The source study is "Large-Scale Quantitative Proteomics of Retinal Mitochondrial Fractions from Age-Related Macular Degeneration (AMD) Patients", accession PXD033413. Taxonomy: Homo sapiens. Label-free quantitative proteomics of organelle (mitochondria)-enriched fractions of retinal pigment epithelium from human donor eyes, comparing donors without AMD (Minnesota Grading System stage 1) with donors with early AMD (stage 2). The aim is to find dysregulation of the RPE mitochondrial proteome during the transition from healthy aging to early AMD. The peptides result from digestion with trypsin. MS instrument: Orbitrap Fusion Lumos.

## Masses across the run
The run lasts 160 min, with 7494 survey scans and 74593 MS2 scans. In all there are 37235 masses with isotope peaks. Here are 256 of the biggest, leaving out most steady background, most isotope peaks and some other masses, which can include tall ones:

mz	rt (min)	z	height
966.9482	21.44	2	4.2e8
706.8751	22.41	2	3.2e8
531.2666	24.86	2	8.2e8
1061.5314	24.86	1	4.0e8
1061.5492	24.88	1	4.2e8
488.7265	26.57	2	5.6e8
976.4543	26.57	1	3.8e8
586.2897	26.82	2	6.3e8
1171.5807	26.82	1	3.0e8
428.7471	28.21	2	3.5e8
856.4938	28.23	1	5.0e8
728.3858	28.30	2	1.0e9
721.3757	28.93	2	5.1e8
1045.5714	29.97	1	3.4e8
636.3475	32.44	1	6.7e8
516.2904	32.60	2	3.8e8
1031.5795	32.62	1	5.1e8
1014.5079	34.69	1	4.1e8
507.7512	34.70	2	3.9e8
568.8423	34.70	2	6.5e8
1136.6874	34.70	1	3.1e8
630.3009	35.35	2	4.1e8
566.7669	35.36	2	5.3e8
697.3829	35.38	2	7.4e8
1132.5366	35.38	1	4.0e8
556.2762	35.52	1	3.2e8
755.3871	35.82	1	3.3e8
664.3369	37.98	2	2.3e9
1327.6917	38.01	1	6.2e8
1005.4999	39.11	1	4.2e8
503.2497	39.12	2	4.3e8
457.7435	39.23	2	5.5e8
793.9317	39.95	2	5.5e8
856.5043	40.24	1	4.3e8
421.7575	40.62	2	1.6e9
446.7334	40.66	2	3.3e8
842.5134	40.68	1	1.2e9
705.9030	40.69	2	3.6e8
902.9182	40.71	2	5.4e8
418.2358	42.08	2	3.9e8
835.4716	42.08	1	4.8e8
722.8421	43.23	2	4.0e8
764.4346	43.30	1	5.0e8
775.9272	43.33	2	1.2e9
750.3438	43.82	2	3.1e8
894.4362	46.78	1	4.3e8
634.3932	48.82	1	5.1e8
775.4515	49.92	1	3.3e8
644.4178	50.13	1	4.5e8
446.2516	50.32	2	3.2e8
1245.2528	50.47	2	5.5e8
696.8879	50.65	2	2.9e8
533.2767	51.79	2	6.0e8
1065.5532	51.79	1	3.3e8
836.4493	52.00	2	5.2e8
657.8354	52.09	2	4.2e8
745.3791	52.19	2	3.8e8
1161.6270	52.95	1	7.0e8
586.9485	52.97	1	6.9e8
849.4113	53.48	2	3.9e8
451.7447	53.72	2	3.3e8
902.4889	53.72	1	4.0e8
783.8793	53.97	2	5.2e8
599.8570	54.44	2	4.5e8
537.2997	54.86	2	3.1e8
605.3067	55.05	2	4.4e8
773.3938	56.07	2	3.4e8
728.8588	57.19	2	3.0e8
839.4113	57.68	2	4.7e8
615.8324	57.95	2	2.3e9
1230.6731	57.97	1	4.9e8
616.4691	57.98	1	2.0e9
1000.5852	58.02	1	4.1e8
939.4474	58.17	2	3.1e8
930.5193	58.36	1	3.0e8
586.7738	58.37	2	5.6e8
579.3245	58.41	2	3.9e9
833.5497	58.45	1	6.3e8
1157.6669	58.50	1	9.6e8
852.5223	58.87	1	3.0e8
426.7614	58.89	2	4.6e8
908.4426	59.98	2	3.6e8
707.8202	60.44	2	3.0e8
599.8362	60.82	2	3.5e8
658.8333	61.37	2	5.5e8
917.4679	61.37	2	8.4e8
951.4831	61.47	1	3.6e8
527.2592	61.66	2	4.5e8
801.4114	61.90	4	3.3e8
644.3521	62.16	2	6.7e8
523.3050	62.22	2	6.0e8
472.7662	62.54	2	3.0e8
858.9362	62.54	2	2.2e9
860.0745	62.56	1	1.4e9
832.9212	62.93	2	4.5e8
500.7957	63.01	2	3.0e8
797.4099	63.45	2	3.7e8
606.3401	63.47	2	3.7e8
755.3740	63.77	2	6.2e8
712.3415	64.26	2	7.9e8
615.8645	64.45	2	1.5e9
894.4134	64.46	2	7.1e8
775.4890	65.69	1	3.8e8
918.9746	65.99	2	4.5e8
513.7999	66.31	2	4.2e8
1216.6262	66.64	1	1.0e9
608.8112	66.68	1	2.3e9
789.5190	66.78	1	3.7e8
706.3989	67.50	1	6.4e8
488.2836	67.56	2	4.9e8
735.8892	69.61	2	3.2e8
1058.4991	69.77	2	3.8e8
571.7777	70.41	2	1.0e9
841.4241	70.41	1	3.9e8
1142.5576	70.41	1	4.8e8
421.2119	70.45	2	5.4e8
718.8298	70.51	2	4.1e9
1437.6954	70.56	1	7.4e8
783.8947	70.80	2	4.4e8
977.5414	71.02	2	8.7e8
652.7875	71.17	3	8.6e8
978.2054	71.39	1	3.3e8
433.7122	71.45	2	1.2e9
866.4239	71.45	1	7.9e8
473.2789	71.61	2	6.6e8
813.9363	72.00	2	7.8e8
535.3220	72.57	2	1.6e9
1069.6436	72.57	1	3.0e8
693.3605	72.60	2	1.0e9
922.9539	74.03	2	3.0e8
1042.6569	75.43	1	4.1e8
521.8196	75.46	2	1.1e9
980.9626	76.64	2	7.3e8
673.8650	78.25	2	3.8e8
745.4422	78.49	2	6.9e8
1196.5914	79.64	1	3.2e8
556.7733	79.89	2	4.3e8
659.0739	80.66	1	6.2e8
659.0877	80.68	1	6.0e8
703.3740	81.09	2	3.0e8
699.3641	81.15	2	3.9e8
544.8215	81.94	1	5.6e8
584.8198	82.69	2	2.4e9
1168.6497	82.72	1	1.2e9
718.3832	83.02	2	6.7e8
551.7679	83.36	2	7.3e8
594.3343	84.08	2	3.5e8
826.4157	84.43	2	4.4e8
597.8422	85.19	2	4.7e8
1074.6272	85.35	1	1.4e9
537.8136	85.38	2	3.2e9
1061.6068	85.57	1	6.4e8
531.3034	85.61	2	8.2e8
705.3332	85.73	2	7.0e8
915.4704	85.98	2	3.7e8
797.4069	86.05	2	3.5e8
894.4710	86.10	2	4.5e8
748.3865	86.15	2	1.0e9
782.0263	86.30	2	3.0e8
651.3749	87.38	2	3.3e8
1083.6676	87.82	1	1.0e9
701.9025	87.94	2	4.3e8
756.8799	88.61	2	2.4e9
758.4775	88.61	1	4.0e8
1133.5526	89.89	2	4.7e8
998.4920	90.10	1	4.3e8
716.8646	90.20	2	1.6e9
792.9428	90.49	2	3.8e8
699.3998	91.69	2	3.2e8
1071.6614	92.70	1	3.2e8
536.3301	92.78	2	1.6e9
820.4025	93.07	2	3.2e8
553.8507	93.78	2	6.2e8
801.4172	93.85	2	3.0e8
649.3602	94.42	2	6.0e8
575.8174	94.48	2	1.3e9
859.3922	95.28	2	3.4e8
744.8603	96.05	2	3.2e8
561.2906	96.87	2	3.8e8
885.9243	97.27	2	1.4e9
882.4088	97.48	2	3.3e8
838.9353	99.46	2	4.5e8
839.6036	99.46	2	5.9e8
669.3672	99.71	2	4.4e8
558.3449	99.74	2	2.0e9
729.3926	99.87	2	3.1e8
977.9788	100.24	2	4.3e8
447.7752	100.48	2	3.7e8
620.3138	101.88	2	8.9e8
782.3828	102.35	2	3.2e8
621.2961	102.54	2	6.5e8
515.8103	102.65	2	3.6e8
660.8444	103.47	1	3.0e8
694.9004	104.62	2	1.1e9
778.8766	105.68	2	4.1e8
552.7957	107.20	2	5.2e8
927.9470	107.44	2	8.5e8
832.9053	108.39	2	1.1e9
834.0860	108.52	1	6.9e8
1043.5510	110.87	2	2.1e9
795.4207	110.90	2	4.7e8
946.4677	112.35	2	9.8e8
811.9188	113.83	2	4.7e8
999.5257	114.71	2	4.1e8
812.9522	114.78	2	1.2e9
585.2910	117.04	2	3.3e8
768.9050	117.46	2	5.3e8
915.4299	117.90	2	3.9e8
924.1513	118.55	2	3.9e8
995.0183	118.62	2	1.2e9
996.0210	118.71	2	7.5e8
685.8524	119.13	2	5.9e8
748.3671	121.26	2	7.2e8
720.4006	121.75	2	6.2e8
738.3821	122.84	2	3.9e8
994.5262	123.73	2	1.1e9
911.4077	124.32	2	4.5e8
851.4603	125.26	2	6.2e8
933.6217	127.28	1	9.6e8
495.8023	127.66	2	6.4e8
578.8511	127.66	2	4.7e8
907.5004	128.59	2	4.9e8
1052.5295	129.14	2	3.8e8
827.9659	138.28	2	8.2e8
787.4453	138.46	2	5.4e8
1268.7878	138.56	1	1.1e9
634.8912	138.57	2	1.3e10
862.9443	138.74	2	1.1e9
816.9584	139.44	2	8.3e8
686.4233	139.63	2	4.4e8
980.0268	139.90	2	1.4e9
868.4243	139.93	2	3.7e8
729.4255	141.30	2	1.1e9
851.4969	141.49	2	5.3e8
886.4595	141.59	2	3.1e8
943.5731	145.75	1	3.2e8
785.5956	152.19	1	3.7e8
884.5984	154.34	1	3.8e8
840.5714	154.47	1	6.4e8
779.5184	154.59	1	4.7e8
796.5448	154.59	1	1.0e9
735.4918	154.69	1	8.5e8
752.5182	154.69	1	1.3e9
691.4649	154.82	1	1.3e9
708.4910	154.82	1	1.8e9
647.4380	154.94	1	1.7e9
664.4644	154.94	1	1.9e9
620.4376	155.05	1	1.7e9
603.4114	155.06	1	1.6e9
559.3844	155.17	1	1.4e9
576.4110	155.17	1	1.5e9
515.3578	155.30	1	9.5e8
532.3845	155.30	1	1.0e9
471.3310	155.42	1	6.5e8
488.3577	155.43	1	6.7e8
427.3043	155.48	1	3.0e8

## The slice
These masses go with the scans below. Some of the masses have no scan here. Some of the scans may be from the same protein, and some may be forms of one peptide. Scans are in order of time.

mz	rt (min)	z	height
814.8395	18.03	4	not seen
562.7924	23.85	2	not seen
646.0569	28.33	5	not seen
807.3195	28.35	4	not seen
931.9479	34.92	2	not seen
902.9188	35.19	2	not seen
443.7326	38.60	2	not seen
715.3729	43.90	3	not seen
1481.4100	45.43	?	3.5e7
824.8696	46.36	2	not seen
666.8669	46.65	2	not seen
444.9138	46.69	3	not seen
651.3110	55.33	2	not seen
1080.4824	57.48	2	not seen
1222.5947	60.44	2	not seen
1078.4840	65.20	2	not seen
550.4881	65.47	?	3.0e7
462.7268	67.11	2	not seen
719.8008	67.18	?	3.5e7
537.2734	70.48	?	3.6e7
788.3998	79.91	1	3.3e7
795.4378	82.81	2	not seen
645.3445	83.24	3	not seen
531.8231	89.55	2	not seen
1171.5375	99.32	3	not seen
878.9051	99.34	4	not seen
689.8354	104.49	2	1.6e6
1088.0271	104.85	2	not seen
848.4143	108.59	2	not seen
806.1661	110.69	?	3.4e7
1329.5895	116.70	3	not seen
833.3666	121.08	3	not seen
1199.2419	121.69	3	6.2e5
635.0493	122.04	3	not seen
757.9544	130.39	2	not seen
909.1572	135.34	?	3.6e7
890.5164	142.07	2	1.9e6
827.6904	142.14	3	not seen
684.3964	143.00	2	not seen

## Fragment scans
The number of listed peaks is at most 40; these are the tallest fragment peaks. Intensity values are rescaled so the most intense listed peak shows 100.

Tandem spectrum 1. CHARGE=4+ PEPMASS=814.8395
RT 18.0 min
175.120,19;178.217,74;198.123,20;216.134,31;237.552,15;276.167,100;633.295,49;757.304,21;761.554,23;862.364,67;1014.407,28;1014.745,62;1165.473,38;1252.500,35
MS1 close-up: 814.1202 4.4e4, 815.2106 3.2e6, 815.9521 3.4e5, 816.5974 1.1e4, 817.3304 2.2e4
Best match: none found

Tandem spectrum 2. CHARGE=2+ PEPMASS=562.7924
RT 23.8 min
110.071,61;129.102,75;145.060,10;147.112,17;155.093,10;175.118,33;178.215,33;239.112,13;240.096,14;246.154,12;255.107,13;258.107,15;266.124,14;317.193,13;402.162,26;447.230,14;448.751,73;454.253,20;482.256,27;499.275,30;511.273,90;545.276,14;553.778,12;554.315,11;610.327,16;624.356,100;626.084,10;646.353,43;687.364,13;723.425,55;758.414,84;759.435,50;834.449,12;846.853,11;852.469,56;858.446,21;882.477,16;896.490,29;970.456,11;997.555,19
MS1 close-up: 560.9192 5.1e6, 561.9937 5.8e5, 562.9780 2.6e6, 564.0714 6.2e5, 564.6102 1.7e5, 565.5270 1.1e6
Best match: GSQEVLGHAAR [99%]
Assignments:
110.071: H immonium
145.060: b2
175.118: y1
240.096: QE-18 internal
246.154: y2
255.107: b3-18
258.107: QE internal
266.124: GHA internal
317.193: y3
402.162: b4
454.253: y4
482.256: y9-17^2
511.273: y5
624.356: y6
723.425: y7
834.449: y8-18
852.469: y8

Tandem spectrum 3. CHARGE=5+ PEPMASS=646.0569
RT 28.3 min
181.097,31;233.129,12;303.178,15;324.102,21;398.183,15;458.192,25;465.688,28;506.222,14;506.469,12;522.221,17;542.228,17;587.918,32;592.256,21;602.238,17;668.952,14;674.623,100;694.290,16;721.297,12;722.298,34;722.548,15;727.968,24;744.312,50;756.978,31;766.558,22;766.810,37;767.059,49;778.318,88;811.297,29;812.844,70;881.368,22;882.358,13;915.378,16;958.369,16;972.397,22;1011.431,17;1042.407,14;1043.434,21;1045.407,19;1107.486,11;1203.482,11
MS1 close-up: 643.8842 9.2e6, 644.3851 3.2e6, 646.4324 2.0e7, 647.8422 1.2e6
Best match: YC(cam)EKDDFSC(cam)PYHHGNLC(cam)AGHGEC(cam)EAGR [99%]
Assignments:
303.178: y3
324.102: b2
398.183: PYH internal
458.192: y8^2
522.221: y10^2
542.228: y15^3
587.918: y16^3
592.256: y5
602.238: y11^2
674.623: y18^3
721.297: y6
727.968: y19^3
744.312: y14^2
756.978: y20^3
778.318: y7
811.297: b6
812.844: y15^2
881.368: y16^2
915.378: y8
958.369: b7
972.397: y9
1011.431: y18^2
1043.434: y10
1045.407: b8
1203.482: y11

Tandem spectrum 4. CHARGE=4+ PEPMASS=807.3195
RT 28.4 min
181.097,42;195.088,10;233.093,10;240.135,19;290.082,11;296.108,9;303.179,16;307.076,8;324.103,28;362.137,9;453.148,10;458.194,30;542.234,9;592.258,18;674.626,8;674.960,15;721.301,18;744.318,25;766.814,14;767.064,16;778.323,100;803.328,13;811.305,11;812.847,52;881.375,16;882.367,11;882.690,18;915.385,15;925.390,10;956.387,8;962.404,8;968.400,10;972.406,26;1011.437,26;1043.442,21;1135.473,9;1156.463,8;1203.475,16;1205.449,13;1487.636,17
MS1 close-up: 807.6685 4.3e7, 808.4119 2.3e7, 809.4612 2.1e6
The same neutral mass as scan 3, in a different charge state and at about the same time. The peaks in common include scan 3's y10, y11, y14^2, y15^2, y15^3, y16^2, y18^2 and y18^3.
Best match: YC(cam)EKDDFSC(cam)PYHHGNLC(cam)AGHGEC(cam)EAGR [99%]
Assignments:
195.088: HG internal
290.082: C(cam)E internal
296.108: a2
303.179: y3
324.103: b2
453.148: b3
458.194: y8^2
542.234: y15^3
592.258: y5
674.626: y18^3
674.960: y18^3+i
721.301: y6
744.318: y14^2
778.323: y7
811.305: b6
812.847: y15^2
881.375: y16^2
882.690: y23^3
915.385: y8
925.390: y24^3
968.400: y25^3
972.406: y9
1011.437: y18^2
1043.442: y10
1156.463: b19^2
1203.475: y11
1487.636: y14

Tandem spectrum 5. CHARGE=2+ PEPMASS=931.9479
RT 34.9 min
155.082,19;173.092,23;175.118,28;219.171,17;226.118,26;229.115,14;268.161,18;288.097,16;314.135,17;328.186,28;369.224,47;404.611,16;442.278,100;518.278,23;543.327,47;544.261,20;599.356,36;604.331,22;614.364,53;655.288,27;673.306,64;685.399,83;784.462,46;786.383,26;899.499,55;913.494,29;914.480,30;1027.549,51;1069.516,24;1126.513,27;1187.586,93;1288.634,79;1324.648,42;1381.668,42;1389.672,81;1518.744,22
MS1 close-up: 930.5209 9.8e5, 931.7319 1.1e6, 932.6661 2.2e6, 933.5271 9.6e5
Best match: ATATETTC(cam)QDVAATPVAR [99%]
Assignments:
155.082: b2-18
173.092: b2
175.118: y1
226.118: b3-18
442.278: y4
543.327: y5
614.364: y6
685.399: y7
784.462: y8
899.499: y9
1027.549: y10
1187.586: y11
1288.634: y12
1389.672: y13
1518.744: y14

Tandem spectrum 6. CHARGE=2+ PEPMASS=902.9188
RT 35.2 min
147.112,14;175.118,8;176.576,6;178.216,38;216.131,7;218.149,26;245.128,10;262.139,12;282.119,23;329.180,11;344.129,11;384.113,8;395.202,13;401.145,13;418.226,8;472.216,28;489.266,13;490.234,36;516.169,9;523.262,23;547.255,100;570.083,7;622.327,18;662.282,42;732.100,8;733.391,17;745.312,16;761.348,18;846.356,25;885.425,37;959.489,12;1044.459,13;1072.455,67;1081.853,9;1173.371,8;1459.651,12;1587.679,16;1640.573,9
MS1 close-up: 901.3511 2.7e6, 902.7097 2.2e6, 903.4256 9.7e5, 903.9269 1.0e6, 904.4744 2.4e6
Best match: READGSETPEPFAAEAK [99%]
Assignments:
147.112: y1
218.149: y2
329.180: y3-18
418.226: y4
472.216: b4
489.266: y5
733.391: y7
745.312: b7
846.356: b8
959.489: y9
1044.459: a10
1072.455: b10
1587.679: b15

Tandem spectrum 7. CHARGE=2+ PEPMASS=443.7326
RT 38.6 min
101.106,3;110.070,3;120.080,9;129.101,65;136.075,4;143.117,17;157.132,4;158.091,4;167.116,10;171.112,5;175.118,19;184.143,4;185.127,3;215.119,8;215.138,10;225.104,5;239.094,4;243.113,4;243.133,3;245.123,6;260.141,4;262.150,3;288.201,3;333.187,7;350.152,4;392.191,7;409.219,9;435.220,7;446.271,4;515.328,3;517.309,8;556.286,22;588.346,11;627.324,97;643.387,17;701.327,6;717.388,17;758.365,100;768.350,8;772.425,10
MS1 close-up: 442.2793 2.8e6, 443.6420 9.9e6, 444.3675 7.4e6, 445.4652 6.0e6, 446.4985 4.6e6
Best match: KMAFFSR [99%]
Assignments:
101.106: a1
120.080: F immonium
158.091: y1-17
175.118: y1
243.113: b2-17
245.123: y2-17
260.141: b2
262.150: y2
350.152: MAF internal
392.191: y3-17
409.219: y3
435.220: precursor-17^2
556.286: y4
627.324: y5
758.365: y6

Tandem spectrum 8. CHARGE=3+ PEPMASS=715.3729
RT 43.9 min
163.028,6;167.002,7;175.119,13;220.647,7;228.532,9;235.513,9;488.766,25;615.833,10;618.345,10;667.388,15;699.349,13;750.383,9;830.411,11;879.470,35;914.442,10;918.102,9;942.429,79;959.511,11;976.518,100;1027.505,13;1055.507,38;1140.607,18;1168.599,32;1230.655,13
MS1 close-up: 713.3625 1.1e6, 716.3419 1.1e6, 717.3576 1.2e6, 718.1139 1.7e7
Best match: VANREENEILPPDHLNGVK [90%]
Assignments:
488.766: y9^2
667.388: y6
699.349: b6
879.470: y8
942.429: b8
976.518: y9
1055.507: b9
1140.607: a10
1168.599: b10

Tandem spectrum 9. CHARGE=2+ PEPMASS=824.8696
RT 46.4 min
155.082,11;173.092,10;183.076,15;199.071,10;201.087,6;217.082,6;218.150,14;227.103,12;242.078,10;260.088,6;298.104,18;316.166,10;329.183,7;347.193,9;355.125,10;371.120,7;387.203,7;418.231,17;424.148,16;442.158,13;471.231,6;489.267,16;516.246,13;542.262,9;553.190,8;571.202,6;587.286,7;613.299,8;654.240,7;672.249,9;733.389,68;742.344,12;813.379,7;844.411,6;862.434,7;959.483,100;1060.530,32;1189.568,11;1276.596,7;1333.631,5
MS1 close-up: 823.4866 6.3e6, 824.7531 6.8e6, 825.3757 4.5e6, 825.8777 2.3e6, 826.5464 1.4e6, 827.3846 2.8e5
Relative to scan 6, this peptide measures about 156.10 Da lighter. Shared peaks include scan 6's y2, y4, y5, y7 and y9.
Best match: EADGSETPEPFAAEAK [99%]
Assignments:
173.092: a2
183.076: b2-18
199.071: SE-18 internal
201.087: b2
217.082: SE internal
218.150: y2
227.103: PE internal
242.078: DGS-18 internal
260.088: DGS internal
298.104: b3-18
316.166: PFA internal
329.183: y3-18
347.193: y3
355.125: b4-18
387.203: PFAA internal
418.231: y4
442.158: b5-18
489.267: y5
516.246: PFAAE internal
542.262: PEPFA internal
571.202: b6-18
587.286: PFAAEA internal
613.299: PEPFAA internal
672.249: b7-18
733.389: y7
862.434: y8
959.483: y9
1060.530: y10
1189.568: y11
1276.596: y12
1333.631: y13

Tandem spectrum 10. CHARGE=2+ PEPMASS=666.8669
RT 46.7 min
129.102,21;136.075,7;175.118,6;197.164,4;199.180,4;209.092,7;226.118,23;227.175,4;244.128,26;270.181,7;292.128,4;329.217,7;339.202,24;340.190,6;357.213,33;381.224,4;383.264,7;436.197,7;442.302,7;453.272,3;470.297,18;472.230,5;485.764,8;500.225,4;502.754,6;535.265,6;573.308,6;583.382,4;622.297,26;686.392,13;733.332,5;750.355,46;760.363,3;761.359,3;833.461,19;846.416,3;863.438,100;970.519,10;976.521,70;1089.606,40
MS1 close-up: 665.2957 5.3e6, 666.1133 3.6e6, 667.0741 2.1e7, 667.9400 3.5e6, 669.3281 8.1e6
Best match: DKLILQSVC(cam)TR [99%]
Assignments:
175.118: y1
199.180: LI-28 internal
226.118: b2-18
227.175: LI internal
244.128: b2
329.217: a3
339.202: b3-18
340.190: b3-17
357.213: b3
436.197: y3
442.302: a4
453.272: b4-17
470.297: b4
535.265: y4
583.382: b5
622.297: y5
733.332: y6-17
750.355: y6
846.416: y7-17
863.438: y7
976.521: y8
1089.606: y9
Probably mixed in: AGYAHFLNVQGR, charge 2, m/z 666.84; its peaks: b3 292.128, b5 500.225, y5 573.308, y6 686.392, y7 833.461, y8 970.519

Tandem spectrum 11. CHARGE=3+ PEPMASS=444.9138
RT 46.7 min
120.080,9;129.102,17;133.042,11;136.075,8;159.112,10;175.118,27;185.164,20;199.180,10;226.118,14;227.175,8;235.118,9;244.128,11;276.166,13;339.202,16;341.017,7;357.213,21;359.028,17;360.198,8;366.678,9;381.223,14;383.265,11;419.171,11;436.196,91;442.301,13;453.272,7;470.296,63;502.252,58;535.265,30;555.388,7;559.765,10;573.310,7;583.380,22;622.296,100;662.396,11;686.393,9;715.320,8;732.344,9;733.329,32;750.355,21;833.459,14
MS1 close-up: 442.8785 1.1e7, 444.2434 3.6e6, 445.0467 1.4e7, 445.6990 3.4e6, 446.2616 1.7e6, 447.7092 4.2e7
Same neutral mass as scan 10, in a different charge state and at about the same time. The peaks in common include that scan's b3, b4, b5, y1, y3, y4, y5 and y6.
Best match: DKLILQSVC(cam)TR [99%]
Assignments:
133.042: C(cam) immonium
175.118: y1
199.180: LI-28 internal
226.118: b2-18
227.175: LI internal
244.128: b2
276.166: y2
339.202: b3-18
357.213: b3
366.678: y6-18^2
419.171: y3-17
436.196: y3
442.301: a4
453.272: b4-17
470.296: b4
535.265: y4
555.388: a5
583.380: b5
622.296: y5
732.344: y6-18
733.329: y6-17
750.355: y6
Probably mixed in: AGYAHFLNVQGR, charge 3, m/z 444.90; its peaks: y3 360.198, y5 573.310, y6 686.393, y7 833.459

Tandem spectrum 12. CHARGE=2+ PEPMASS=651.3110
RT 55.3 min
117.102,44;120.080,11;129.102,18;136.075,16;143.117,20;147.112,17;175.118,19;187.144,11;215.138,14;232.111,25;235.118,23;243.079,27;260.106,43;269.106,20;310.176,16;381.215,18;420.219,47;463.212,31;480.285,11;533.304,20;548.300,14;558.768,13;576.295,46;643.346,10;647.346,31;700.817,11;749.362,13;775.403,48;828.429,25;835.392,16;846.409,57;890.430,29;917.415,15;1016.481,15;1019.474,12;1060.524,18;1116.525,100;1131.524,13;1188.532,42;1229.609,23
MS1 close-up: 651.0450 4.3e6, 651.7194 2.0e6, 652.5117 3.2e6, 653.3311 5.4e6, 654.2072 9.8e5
Best match: IGDGMNAYVAYK [99%]
Assignments:
129.102: y1-18
136.075: Y immonium
143.117: a2
147.112: y1
310.176: y2
381.215: y3
480.285: y4
643.346: y5
828.429: y7
1016.481: y9
1131.524: y10
1188.532: y11
Probably mixed in: VC(cam)PPHMLPEDGANLSSAR, charge 3, m/z 650.98; its peaks: y1 175.118, b2 260.106, y4 420.219, y5 533.304, y6 647.346, y8 775.403, b7 835.392, y9 890.430, y10 1019.474, y11 1116.525, y12 1229.609

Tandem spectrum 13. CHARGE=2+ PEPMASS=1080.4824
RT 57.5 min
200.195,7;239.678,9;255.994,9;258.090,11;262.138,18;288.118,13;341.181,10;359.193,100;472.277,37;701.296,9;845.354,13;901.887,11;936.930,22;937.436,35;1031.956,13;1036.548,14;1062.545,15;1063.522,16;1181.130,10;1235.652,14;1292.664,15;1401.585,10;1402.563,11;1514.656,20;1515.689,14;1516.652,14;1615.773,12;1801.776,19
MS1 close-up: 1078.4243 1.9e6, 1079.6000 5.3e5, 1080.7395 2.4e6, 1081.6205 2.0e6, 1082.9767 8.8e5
Best match: TADPC(cam)C(cam)YGHTQFHLLPDK [90%]
Assignments:
258.090: PC(cam) internal
262.138: y2
288.118: b3
341.181: y3-18
359.193: y3
472.277: y4
936.930: y15^2
937.436: y15^2+i
1235.652: y10
1292.664: y11
1615.773: y13
1801.776: b15

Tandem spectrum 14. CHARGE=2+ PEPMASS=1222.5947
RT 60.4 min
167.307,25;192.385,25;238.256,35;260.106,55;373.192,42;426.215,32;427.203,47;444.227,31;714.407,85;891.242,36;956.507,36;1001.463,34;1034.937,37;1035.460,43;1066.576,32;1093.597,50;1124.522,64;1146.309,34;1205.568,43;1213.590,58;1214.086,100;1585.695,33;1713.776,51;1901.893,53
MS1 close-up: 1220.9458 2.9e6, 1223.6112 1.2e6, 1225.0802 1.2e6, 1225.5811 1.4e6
Best match: QMIAVADENQNHHLEPEEVLK [90%]
Assignments:
260.106: b2
373.192: b3
426.215: b4-18
427.203: b4-17
444.227: b4
714.407: y6
1034.937: b18-17^2
1093.597: y9
1213.590: precursor-18^2
1214.086: precursor-17^2
1713.776: b15-17
1901.893: y16

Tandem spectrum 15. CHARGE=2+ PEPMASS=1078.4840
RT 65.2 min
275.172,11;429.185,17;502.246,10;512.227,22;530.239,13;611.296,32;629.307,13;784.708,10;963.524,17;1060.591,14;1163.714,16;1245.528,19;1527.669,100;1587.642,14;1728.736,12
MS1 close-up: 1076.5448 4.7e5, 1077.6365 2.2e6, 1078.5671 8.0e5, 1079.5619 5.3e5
Best match: no peptide assigned

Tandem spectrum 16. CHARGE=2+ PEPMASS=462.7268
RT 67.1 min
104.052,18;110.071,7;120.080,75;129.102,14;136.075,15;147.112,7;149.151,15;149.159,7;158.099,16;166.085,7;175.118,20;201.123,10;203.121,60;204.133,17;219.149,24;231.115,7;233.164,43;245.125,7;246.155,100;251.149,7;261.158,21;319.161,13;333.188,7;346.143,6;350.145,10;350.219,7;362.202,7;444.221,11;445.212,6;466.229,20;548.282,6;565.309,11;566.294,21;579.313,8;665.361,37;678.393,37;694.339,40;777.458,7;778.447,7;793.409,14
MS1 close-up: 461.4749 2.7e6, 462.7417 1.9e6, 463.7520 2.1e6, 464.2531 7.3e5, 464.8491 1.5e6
Best match: MVDIFDGK [99%]
Assignments:
104.052: M immonium
120.080: F immonium
129.102: y1-18
147.112: y1
203.121: a2
204.133: y2
231.115: b2
319.161: y3
346.143: b3
466.229: y4
579.313: y5
694.339: y6
793.409: y7
Probably mixed in: FLVGFTNK, charge 2, m/z 463.26; its peaks: b2 261.158, y3 362.202, y5 566.294, b6 665.361, y7 778.447

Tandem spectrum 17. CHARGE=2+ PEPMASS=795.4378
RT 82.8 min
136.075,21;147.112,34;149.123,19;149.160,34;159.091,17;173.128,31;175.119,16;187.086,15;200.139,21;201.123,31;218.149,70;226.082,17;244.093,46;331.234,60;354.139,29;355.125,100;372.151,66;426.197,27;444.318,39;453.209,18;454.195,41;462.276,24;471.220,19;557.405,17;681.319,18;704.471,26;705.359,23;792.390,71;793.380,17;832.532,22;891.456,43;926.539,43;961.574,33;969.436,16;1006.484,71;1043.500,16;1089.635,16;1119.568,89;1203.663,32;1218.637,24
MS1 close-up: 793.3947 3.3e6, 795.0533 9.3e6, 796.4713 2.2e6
Best match: not identified
A peptide near this m/z would explain some peaks: QDQVLDVSGADMLAK, charge 2, m/z 795.39; its peaks: y1 147.112, y2 218.149, b2 244.093, y3 331.234, b3 372.151, y4 462.276, b4 471.220, y7 705.359, y8 792.390, y9 891.456, y10 1006.484, y11 1119.568, y12 1218.637

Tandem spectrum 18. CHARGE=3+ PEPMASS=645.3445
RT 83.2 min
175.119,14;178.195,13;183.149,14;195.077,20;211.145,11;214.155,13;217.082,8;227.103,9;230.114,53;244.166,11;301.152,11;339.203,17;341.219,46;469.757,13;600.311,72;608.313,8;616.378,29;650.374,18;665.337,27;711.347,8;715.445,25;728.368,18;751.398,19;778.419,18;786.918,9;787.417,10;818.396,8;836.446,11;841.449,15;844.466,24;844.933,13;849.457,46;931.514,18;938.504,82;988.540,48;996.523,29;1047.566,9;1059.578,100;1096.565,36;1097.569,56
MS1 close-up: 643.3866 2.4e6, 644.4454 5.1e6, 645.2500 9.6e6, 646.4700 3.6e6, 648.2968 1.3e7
Best match: HQTLQGLAFPLQPEAQR [99%]
Assignments:
175.119: y1
339.203: PLQ internal
469.757: y8^2
600.311: y5
608.313: b5
665.337: b6
711.347: y6-17
728.368: y6
778.419: b7
841.449: y7
849.457: b8
938.504: y8
996.523: b9

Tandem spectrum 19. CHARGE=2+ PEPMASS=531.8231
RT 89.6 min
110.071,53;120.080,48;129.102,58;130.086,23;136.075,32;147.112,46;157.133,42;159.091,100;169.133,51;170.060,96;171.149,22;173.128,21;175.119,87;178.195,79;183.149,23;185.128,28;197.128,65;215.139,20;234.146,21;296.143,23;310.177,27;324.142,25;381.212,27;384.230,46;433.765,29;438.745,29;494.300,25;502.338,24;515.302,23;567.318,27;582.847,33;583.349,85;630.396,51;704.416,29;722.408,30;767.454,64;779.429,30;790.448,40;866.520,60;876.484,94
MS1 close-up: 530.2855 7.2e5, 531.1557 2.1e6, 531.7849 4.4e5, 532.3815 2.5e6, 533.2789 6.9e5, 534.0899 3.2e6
Best match: PVVHQLLTR [99%]
Assignments:
110.071: H immonium
169.133: a2
175.119: y1
197.128: b2
384.230: y6^2
433.765: y7^2
502.338: y4
630.396: y5
767.454: y6
866.520: y7

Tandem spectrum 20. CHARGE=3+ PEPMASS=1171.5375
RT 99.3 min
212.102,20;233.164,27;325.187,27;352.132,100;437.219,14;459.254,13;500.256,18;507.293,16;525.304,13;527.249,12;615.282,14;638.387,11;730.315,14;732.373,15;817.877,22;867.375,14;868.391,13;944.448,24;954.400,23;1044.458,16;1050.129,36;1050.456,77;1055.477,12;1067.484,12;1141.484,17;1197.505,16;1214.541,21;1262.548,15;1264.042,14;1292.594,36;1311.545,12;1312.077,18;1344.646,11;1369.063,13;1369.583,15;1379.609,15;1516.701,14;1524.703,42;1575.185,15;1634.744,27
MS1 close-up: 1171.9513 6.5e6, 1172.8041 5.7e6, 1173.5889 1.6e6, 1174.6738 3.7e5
Best match: MGYLPVQTVLEGDNMETPASSPQLSHDDTHSR [99%]
Assignments:
325.187: PVQ internal
352.132: b3
500.256: y4
525.304: PVQTV internal
615.282: y5
638.387: PVQTVL internal
730.315: y6
817.877: y15^2
867.375: y7
868.391: y16^2
954.400: y8
1050.456: y9-17
1055.477: y19^2
1067.484: y9
1141.484: y21^2
1197.505: y22-17^2
1262.548: y23^2
1292.594: y11
1312.077: y24^2
1379.609: y12
1524.703: y28^2
1634.744: y15

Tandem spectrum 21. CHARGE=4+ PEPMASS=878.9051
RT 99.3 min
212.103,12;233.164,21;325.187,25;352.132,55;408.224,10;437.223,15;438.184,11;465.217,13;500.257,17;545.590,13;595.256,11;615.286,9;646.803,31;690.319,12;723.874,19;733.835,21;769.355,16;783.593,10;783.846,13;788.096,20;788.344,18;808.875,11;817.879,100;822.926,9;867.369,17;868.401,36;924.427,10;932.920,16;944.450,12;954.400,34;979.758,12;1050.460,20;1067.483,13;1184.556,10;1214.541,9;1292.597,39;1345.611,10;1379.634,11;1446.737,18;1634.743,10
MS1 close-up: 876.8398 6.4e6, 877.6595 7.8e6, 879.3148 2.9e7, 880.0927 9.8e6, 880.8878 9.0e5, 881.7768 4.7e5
Same neutral mass as scan 20, in a different charge state and at about the same time. Shared peaks include that scan's y7, y8, y9, y11, y12, y15, y15^2 and y16^2.
Best match: MGYLPVQTVLEGDNMETPASSPQLSHDDTHSR [90%]
Assignments:
325.187: PVQ internal
352.132: b3
437.223: a4
465.217: b4
500.257: y4
545.590: y15^3
615.286: y5
646.803: y11^2
690.319: y12^2
733.835: y13^2
769.355: y14^2
808.875: y15-18^2
817.879: y15^2
867.369: y7
868.401: y16^2
932.920: y17^2
954.400: y8
1050.460: y9-17
1067.483: y9
1292.597: y11
1379.634: y12
1634.743: y15

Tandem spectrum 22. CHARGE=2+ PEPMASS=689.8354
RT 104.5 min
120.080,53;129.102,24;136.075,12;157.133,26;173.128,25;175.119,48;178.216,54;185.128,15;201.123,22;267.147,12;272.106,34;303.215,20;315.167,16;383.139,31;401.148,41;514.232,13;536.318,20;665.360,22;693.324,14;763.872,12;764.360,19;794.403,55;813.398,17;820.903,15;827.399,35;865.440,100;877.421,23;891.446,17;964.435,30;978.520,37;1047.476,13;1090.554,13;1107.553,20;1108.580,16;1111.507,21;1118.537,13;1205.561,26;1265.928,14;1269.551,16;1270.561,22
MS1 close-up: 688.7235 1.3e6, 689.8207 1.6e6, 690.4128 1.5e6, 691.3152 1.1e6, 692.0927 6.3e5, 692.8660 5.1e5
Best match: C(pyrocam)KEIAEELFTR [75%]
Assignments:
120.080: F immonium
157.133: IA-28 internal
175.119: y1
185.128: IA internal
272.106: b2
383.139: b3-18
401.148: b3
514.232: b4
536.318: y4
665.360: y5
794.403: y6
865.440: y7
978.520: y8

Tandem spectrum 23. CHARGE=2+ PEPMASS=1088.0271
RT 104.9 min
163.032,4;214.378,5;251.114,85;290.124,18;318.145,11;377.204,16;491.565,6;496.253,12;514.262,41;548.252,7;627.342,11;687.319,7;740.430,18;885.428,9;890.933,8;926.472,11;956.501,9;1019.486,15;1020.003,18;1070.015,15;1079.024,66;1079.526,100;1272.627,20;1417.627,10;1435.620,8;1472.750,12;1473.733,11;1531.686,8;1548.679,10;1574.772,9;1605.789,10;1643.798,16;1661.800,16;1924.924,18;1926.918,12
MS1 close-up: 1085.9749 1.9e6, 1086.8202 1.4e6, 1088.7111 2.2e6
Best match: HP(ox)GFFTSIGQMTDLIHTEK [95%]
Assignments:
251.114: b2
290.124: b3-18
318.145: P(ox)GF internal
377.204: y3
496.253: y4-18
514.262: y4
627.342: y5
740.430: y6
885.428: b8-18
890.933: b16-18^2
956.501: y8
1019.486: y18^2
1079.024: precursor-18^2
1079.526: precursor-17^2
1272.627: y11
1417.627: b13-18
1435.620: b13
1472.750: y13
1531.686: b14-17
1643.798: b15-18
1661.800: b15
1924.924: y17

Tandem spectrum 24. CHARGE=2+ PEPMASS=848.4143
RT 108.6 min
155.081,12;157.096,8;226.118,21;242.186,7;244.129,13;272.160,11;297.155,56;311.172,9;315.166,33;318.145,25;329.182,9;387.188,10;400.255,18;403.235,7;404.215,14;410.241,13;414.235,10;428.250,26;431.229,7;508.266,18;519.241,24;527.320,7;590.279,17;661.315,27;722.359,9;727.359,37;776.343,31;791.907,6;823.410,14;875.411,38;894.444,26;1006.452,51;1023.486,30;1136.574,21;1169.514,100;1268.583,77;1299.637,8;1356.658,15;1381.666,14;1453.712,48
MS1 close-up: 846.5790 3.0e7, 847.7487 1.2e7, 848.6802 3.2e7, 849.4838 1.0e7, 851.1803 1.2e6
Best match: GVSAIVYMVDAADQEK [99%]
Assignments:
157.096: b2
226.118: b3-18
244.129: b3
272.160: SAI internal
297.155: b4-18
315.166: b4
387.188: y3-17
400.255: a5
404.215: y3
410.241: b5-18
428.250: b5
519.241: y4
527.320: b6
590.279: y5
661.315: y6
776.343: y7
875.411: y8
1006.452: y9
1169.514: y10
1268.583: y11
1381.666: y12
Probably mixed in: LKPGYLEATVDWFR, charge 2, m/z 847.95; its peaks: b2 242.186, y3 508.266, y5 722.359, y6 823.410, y7 894.444, y8 1023.486, y9 1136.574, y10 1299.637, y11 1356.658, y12 1453.712

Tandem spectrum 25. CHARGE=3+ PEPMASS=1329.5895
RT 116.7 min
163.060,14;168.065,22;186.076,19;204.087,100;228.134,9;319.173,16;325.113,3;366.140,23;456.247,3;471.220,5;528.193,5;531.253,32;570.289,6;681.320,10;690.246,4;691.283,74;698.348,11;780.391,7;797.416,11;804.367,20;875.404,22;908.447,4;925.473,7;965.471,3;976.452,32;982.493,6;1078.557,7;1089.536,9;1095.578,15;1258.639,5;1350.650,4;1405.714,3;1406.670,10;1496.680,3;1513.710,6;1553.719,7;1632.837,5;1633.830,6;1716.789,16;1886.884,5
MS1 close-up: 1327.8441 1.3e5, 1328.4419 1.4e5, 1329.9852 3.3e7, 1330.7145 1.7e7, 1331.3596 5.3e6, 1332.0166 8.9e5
Best match: no reliable match

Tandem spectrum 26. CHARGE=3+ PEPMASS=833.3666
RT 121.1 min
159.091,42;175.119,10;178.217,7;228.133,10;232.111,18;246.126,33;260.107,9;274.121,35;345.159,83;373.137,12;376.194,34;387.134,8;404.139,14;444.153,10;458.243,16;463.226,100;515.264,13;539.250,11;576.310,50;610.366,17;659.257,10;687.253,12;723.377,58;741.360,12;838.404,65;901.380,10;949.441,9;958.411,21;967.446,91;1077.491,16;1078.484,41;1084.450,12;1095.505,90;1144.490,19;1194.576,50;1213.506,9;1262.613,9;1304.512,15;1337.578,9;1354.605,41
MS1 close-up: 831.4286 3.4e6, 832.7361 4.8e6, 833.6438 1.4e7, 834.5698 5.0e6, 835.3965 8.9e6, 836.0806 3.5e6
Best match: C(cam)LALGPEC(cam)GWC(cam)VQEDFISGGSR [99%]
Assignments:
159.091: W immonium
175.119: y1
228.133: VQ internal
232.111: C(cam)V-28 internal
246.126: a2
260.107: C(cam)V internal
274.121: b2
345.159: b3
373.137: QED internal
376.194: y4
387.134: PEC(cam) internal
404.139: C(cam)GW internal
444.153: GPEC(cam) internal
458.243: b4
463.226: y5
515.264: b5
539.250: y10-18^2
576.310: y6
723.377: y7
741.360: b7
838.404: y8
949.441: y9-18
958.411: b9
967.446: y9
1078.484: y10-17
1095.505: y10
1144.490: b10
1194.576: y11
1304.512: b11
1337.578: y12-17
1354.605: y12

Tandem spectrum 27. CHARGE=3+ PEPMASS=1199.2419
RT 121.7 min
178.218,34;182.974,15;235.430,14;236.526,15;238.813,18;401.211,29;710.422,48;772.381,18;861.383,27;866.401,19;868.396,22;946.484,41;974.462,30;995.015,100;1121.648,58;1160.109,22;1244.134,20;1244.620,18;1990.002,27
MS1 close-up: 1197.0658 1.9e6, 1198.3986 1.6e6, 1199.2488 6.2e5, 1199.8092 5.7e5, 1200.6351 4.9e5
Best match: AVSYDDTLEDPAPMTPPPSDMGSVPWKPVIPER at M+1 [60%]
Assignments:
401.211: y3
710.422: y6
946.484: y17^2
995.015: y18^2
1121.648: y9

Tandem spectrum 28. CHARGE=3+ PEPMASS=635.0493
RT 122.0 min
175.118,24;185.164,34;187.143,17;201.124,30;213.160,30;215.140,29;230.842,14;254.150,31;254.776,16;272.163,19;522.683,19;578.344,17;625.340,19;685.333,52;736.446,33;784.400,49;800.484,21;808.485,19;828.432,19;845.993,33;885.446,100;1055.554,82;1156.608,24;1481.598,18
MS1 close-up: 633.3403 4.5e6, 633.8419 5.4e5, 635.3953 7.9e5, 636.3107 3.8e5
Best match: IVIDGIDISKLPLHTLR [65%]
Assignments:
175.118: y1
185.164: a2
213.160: b2
736.446: y6
808.485: b15^2
845.993: y15^2

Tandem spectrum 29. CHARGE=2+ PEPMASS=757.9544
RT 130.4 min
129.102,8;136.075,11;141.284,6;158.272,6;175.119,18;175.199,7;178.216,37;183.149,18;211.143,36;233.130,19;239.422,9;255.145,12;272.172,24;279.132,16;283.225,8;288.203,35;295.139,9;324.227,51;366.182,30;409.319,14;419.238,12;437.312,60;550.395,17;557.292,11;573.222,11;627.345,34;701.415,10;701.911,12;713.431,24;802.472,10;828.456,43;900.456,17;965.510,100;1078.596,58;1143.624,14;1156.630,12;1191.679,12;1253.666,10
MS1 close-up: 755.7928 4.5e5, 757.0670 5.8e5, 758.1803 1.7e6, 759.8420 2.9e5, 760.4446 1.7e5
Best match: LLPLLPGLLESHGR [60%]; or LPLLLPGLLESHGR [25%]
Assignments for the first candidate:
175.119: y1
324.227: b3
409.319: a4
437.312: b4
550.395: b5
701.415: y13^2
701.911: y13^2+i
965.510: y9
1078.596: y10
1191.679: y11

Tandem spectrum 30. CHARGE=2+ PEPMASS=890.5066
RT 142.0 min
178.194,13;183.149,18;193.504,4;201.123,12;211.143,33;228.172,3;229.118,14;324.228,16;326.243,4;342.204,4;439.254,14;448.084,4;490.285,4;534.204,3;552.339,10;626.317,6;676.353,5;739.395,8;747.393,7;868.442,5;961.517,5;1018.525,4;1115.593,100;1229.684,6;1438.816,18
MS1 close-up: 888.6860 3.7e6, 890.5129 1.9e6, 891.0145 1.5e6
Best match: DLLPLLPGTIAGEIE(me)SK [80%]; or DLLPLLPGTIAGE(me)IESK [5%]
Assignments for the first candidate:
183.149: LP-28 internal
201.123: a2
211.143: LP internal
229.118: b2
324.228: LLP internal
342.204: b3
439.254: b4
490.285: y4
552.339: b5
676.353: y6
747.393: y7
961.517: y9
1018.525: y10
1115.593: y11
1438.816: y14

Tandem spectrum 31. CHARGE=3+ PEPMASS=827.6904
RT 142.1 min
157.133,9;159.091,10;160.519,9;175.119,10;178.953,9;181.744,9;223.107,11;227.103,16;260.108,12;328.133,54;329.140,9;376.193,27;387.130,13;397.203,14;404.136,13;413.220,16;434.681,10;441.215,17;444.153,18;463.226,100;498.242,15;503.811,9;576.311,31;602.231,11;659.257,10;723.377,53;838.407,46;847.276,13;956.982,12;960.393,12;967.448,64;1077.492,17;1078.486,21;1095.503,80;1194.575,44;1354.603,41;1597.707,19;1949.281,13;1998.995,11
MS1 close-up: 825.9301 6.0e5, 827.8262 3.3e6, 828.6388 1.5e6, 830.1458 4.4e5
Compared with scan 26, this peptide measures about 17.03 Da lighter. Shared peaks include that scan's y5, y6, y7, y8, y9, y10, y11 and y12. Moved by the same mass: that scan's b3 to 328.133, b4 to 441.215, b5 to 498.242.
Best match: C(pyrocam)LALGPEC(cam)GWC(cam)VQEDFISGGSR [70%]
Assignments:
159.091: W immonium
175.119: y1
227.103: PE internal
260.108: C(cam)V internal
328.133: b3
376.193: y4
387.130: PEC(cam) internal
404.136: C(cam)GW internal
413.220: a4
441.215: b4
444.153: GPEC(cam) internal
463.226: y5
498.242: b5
576.311: y6
723.377: y7
838.407: y8
967.448: y9
1078.486: y10-17
1095.503: y10
1194.575: y11
1354.603: y12
1597.707: y14

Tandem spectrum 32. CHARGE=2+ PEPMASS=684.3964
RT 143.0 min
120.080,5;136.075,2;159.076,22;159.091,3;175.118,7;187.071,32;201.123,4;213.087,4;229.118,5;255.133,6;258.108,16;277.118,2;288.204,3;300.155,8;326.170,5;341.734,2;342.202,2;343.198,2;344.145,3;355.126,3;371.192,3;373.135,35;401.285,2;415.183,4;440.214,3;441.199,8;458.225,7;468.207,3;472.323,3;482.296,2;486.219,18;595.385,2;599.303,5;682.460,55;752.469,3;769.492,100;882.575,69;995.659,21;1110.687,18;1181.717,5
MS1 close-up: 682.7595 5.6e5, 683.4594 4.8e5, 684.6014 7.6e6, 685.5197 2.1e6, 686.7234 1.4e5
Best match: DAADLLSPLALLR [99%]
Assignments:
159.076: a2
175.118: y1
187.071: b2
201.123: LS internal
229.118: DL internal
258.108: b3
288.204: y2
300.155: ADL internal
341.734: y6^2
342.202: DLL internal
355.126: b4-18
371.192: AADL internal
373.135: b4
401.285: y3
458.225: a5
468.207: b5-18
472.323: y4
486.219: b5
599.303: b6
682.460: y6
752.469: y7-17
769.492: y7
882.575: y8
995.659: y9
1110.687: y10
1181.717: y11

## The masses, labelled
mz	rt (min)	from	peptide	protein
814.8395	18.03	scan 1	unlabelled	-
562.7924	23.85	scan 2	GSQEVLGHAAR	RFT1
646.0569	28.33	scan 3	YC(cam)EKDDFSC(cam)PYHHGNLC(cam)AGHGEC(cam)EAGR	ITGB8
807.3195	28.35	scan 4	YC(cam)EKDDFSC(cam)PYHHGNLC(cam)AGHGEC(cam)EAGR	ITGB8
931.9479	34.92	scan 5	ATATETTC(cam)QDVAATPVAR	MRPS30
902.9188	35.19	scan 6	READGSETPEPFAAEAK	SND1
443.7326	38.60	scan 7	KMAFFSR	ITGB8
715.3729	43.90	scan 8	VANREENEILPPDHLNGVK	SDF4
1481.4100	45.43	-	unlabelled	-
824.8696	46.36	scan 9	EADGSETPEPFAAEAK	SND1
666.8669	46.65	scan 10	DKLILQSVC(cam)TR	ITGB8
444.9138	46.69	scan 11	DKLILQSVC(cam)TR	ITGB8
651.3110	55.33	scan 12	IGDGMNAYVAYK	SNX1
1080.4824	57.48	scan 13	TADPC(cam)C(cam)YGHTQFHLLPDK	MRPS30
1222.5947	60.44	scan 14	QMIAVADENQNHHLEPEEVLK	SDF4
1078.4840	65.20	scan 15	unlabelled	-
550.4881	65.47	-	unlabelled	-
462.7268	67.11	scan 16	MVDIFDGK	ABCC9
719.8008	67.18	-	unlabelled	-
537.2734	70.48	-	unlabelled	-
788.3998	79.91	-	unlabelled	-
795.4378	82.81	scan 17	unlabelled	-
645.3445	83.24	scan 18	HQTLQGLAFPLQPEAQR	TWF2
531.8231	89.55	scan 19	PVVHQLLTR	NMT1
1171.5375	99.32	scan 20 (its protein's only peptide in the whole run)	MGYLPVQTVLEGDNMETPASSPQLSHDDTHSR	DMD (rests on one peptide)
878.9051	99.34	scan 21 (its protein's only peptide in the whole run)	MGYLPVQTVLEGDNMETPASSPQLSHDDTHSR	DMD (rests on one peptide)
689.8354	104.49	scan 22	C(pyrocam)KEIAEELFTR (uncertain)	AMPD2, if the peptide is right
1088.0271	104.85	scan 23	HP(ox)GFFTSIGQMTDLIHTEK	P4HA1
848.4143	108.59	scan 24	GVSAIVYMVDAADQEK	ARL8A
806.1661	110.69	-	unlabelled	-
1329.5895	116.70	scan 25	unlabelled	-
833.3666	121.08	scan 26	C(cam)LALGPEC(cam)GWC(cam)VQEDFISGGSR	ITGB8
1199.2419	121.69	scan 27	AVSYDDTLEDPAPMTPPPSDMGSVPWKPVIPER at M+1 (uncertain)	KIAA1191, if the peptide is right
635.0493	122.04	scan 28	IVIDGIDISKLPLHTLR (uncertain)	ABCC9, if the peptide is right
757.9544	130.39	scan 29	LLPLLPGLLESHGR (uncertain)	MFSD10, if the peptide is right
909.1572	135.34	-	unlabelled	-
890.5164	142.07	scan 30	DLLPLLPGTIAGEIE(me)SK (site uncertain)	ITGB8
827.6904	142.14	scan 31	C(pyrocam)LALGPEC(cam)GWC(cam)VQEDFISGGSR (uncertain)	ITGB8, if the peptide is right
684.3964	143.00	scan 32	DAADLLSPLALLR	MFSD10

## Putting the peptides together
- Scans 3, 4, 7, 10, 11, 26 and 30: 5 peptides of Integrin beta-8 (ITGB8, P26012). These scans cover residues 58-79, 176-182, 353-369, 545-571 and 730-740 of its 769 residues. Scan 31 may belong here too.
- Scans 5 and 13: 2 peptides of Large ribosomal subunit protein mL65 (MRPS30, Q9NP92). These scans cover residues 26-43 and 288-305 of its 439 residues.
- Scans 6 and 9: 2 peptides of Staphylococcal nuclease domain-containing protein 1 (SND1, Q7KZF4). These scans cover residues 233-249 of its 910 residues.
- Scans 8 and 14: 2 peptides of 45 kDa calcium-binding protein (SDF4, Q9BRK5). These scans cover residues 48-66 and 321-341 of its 362 residues.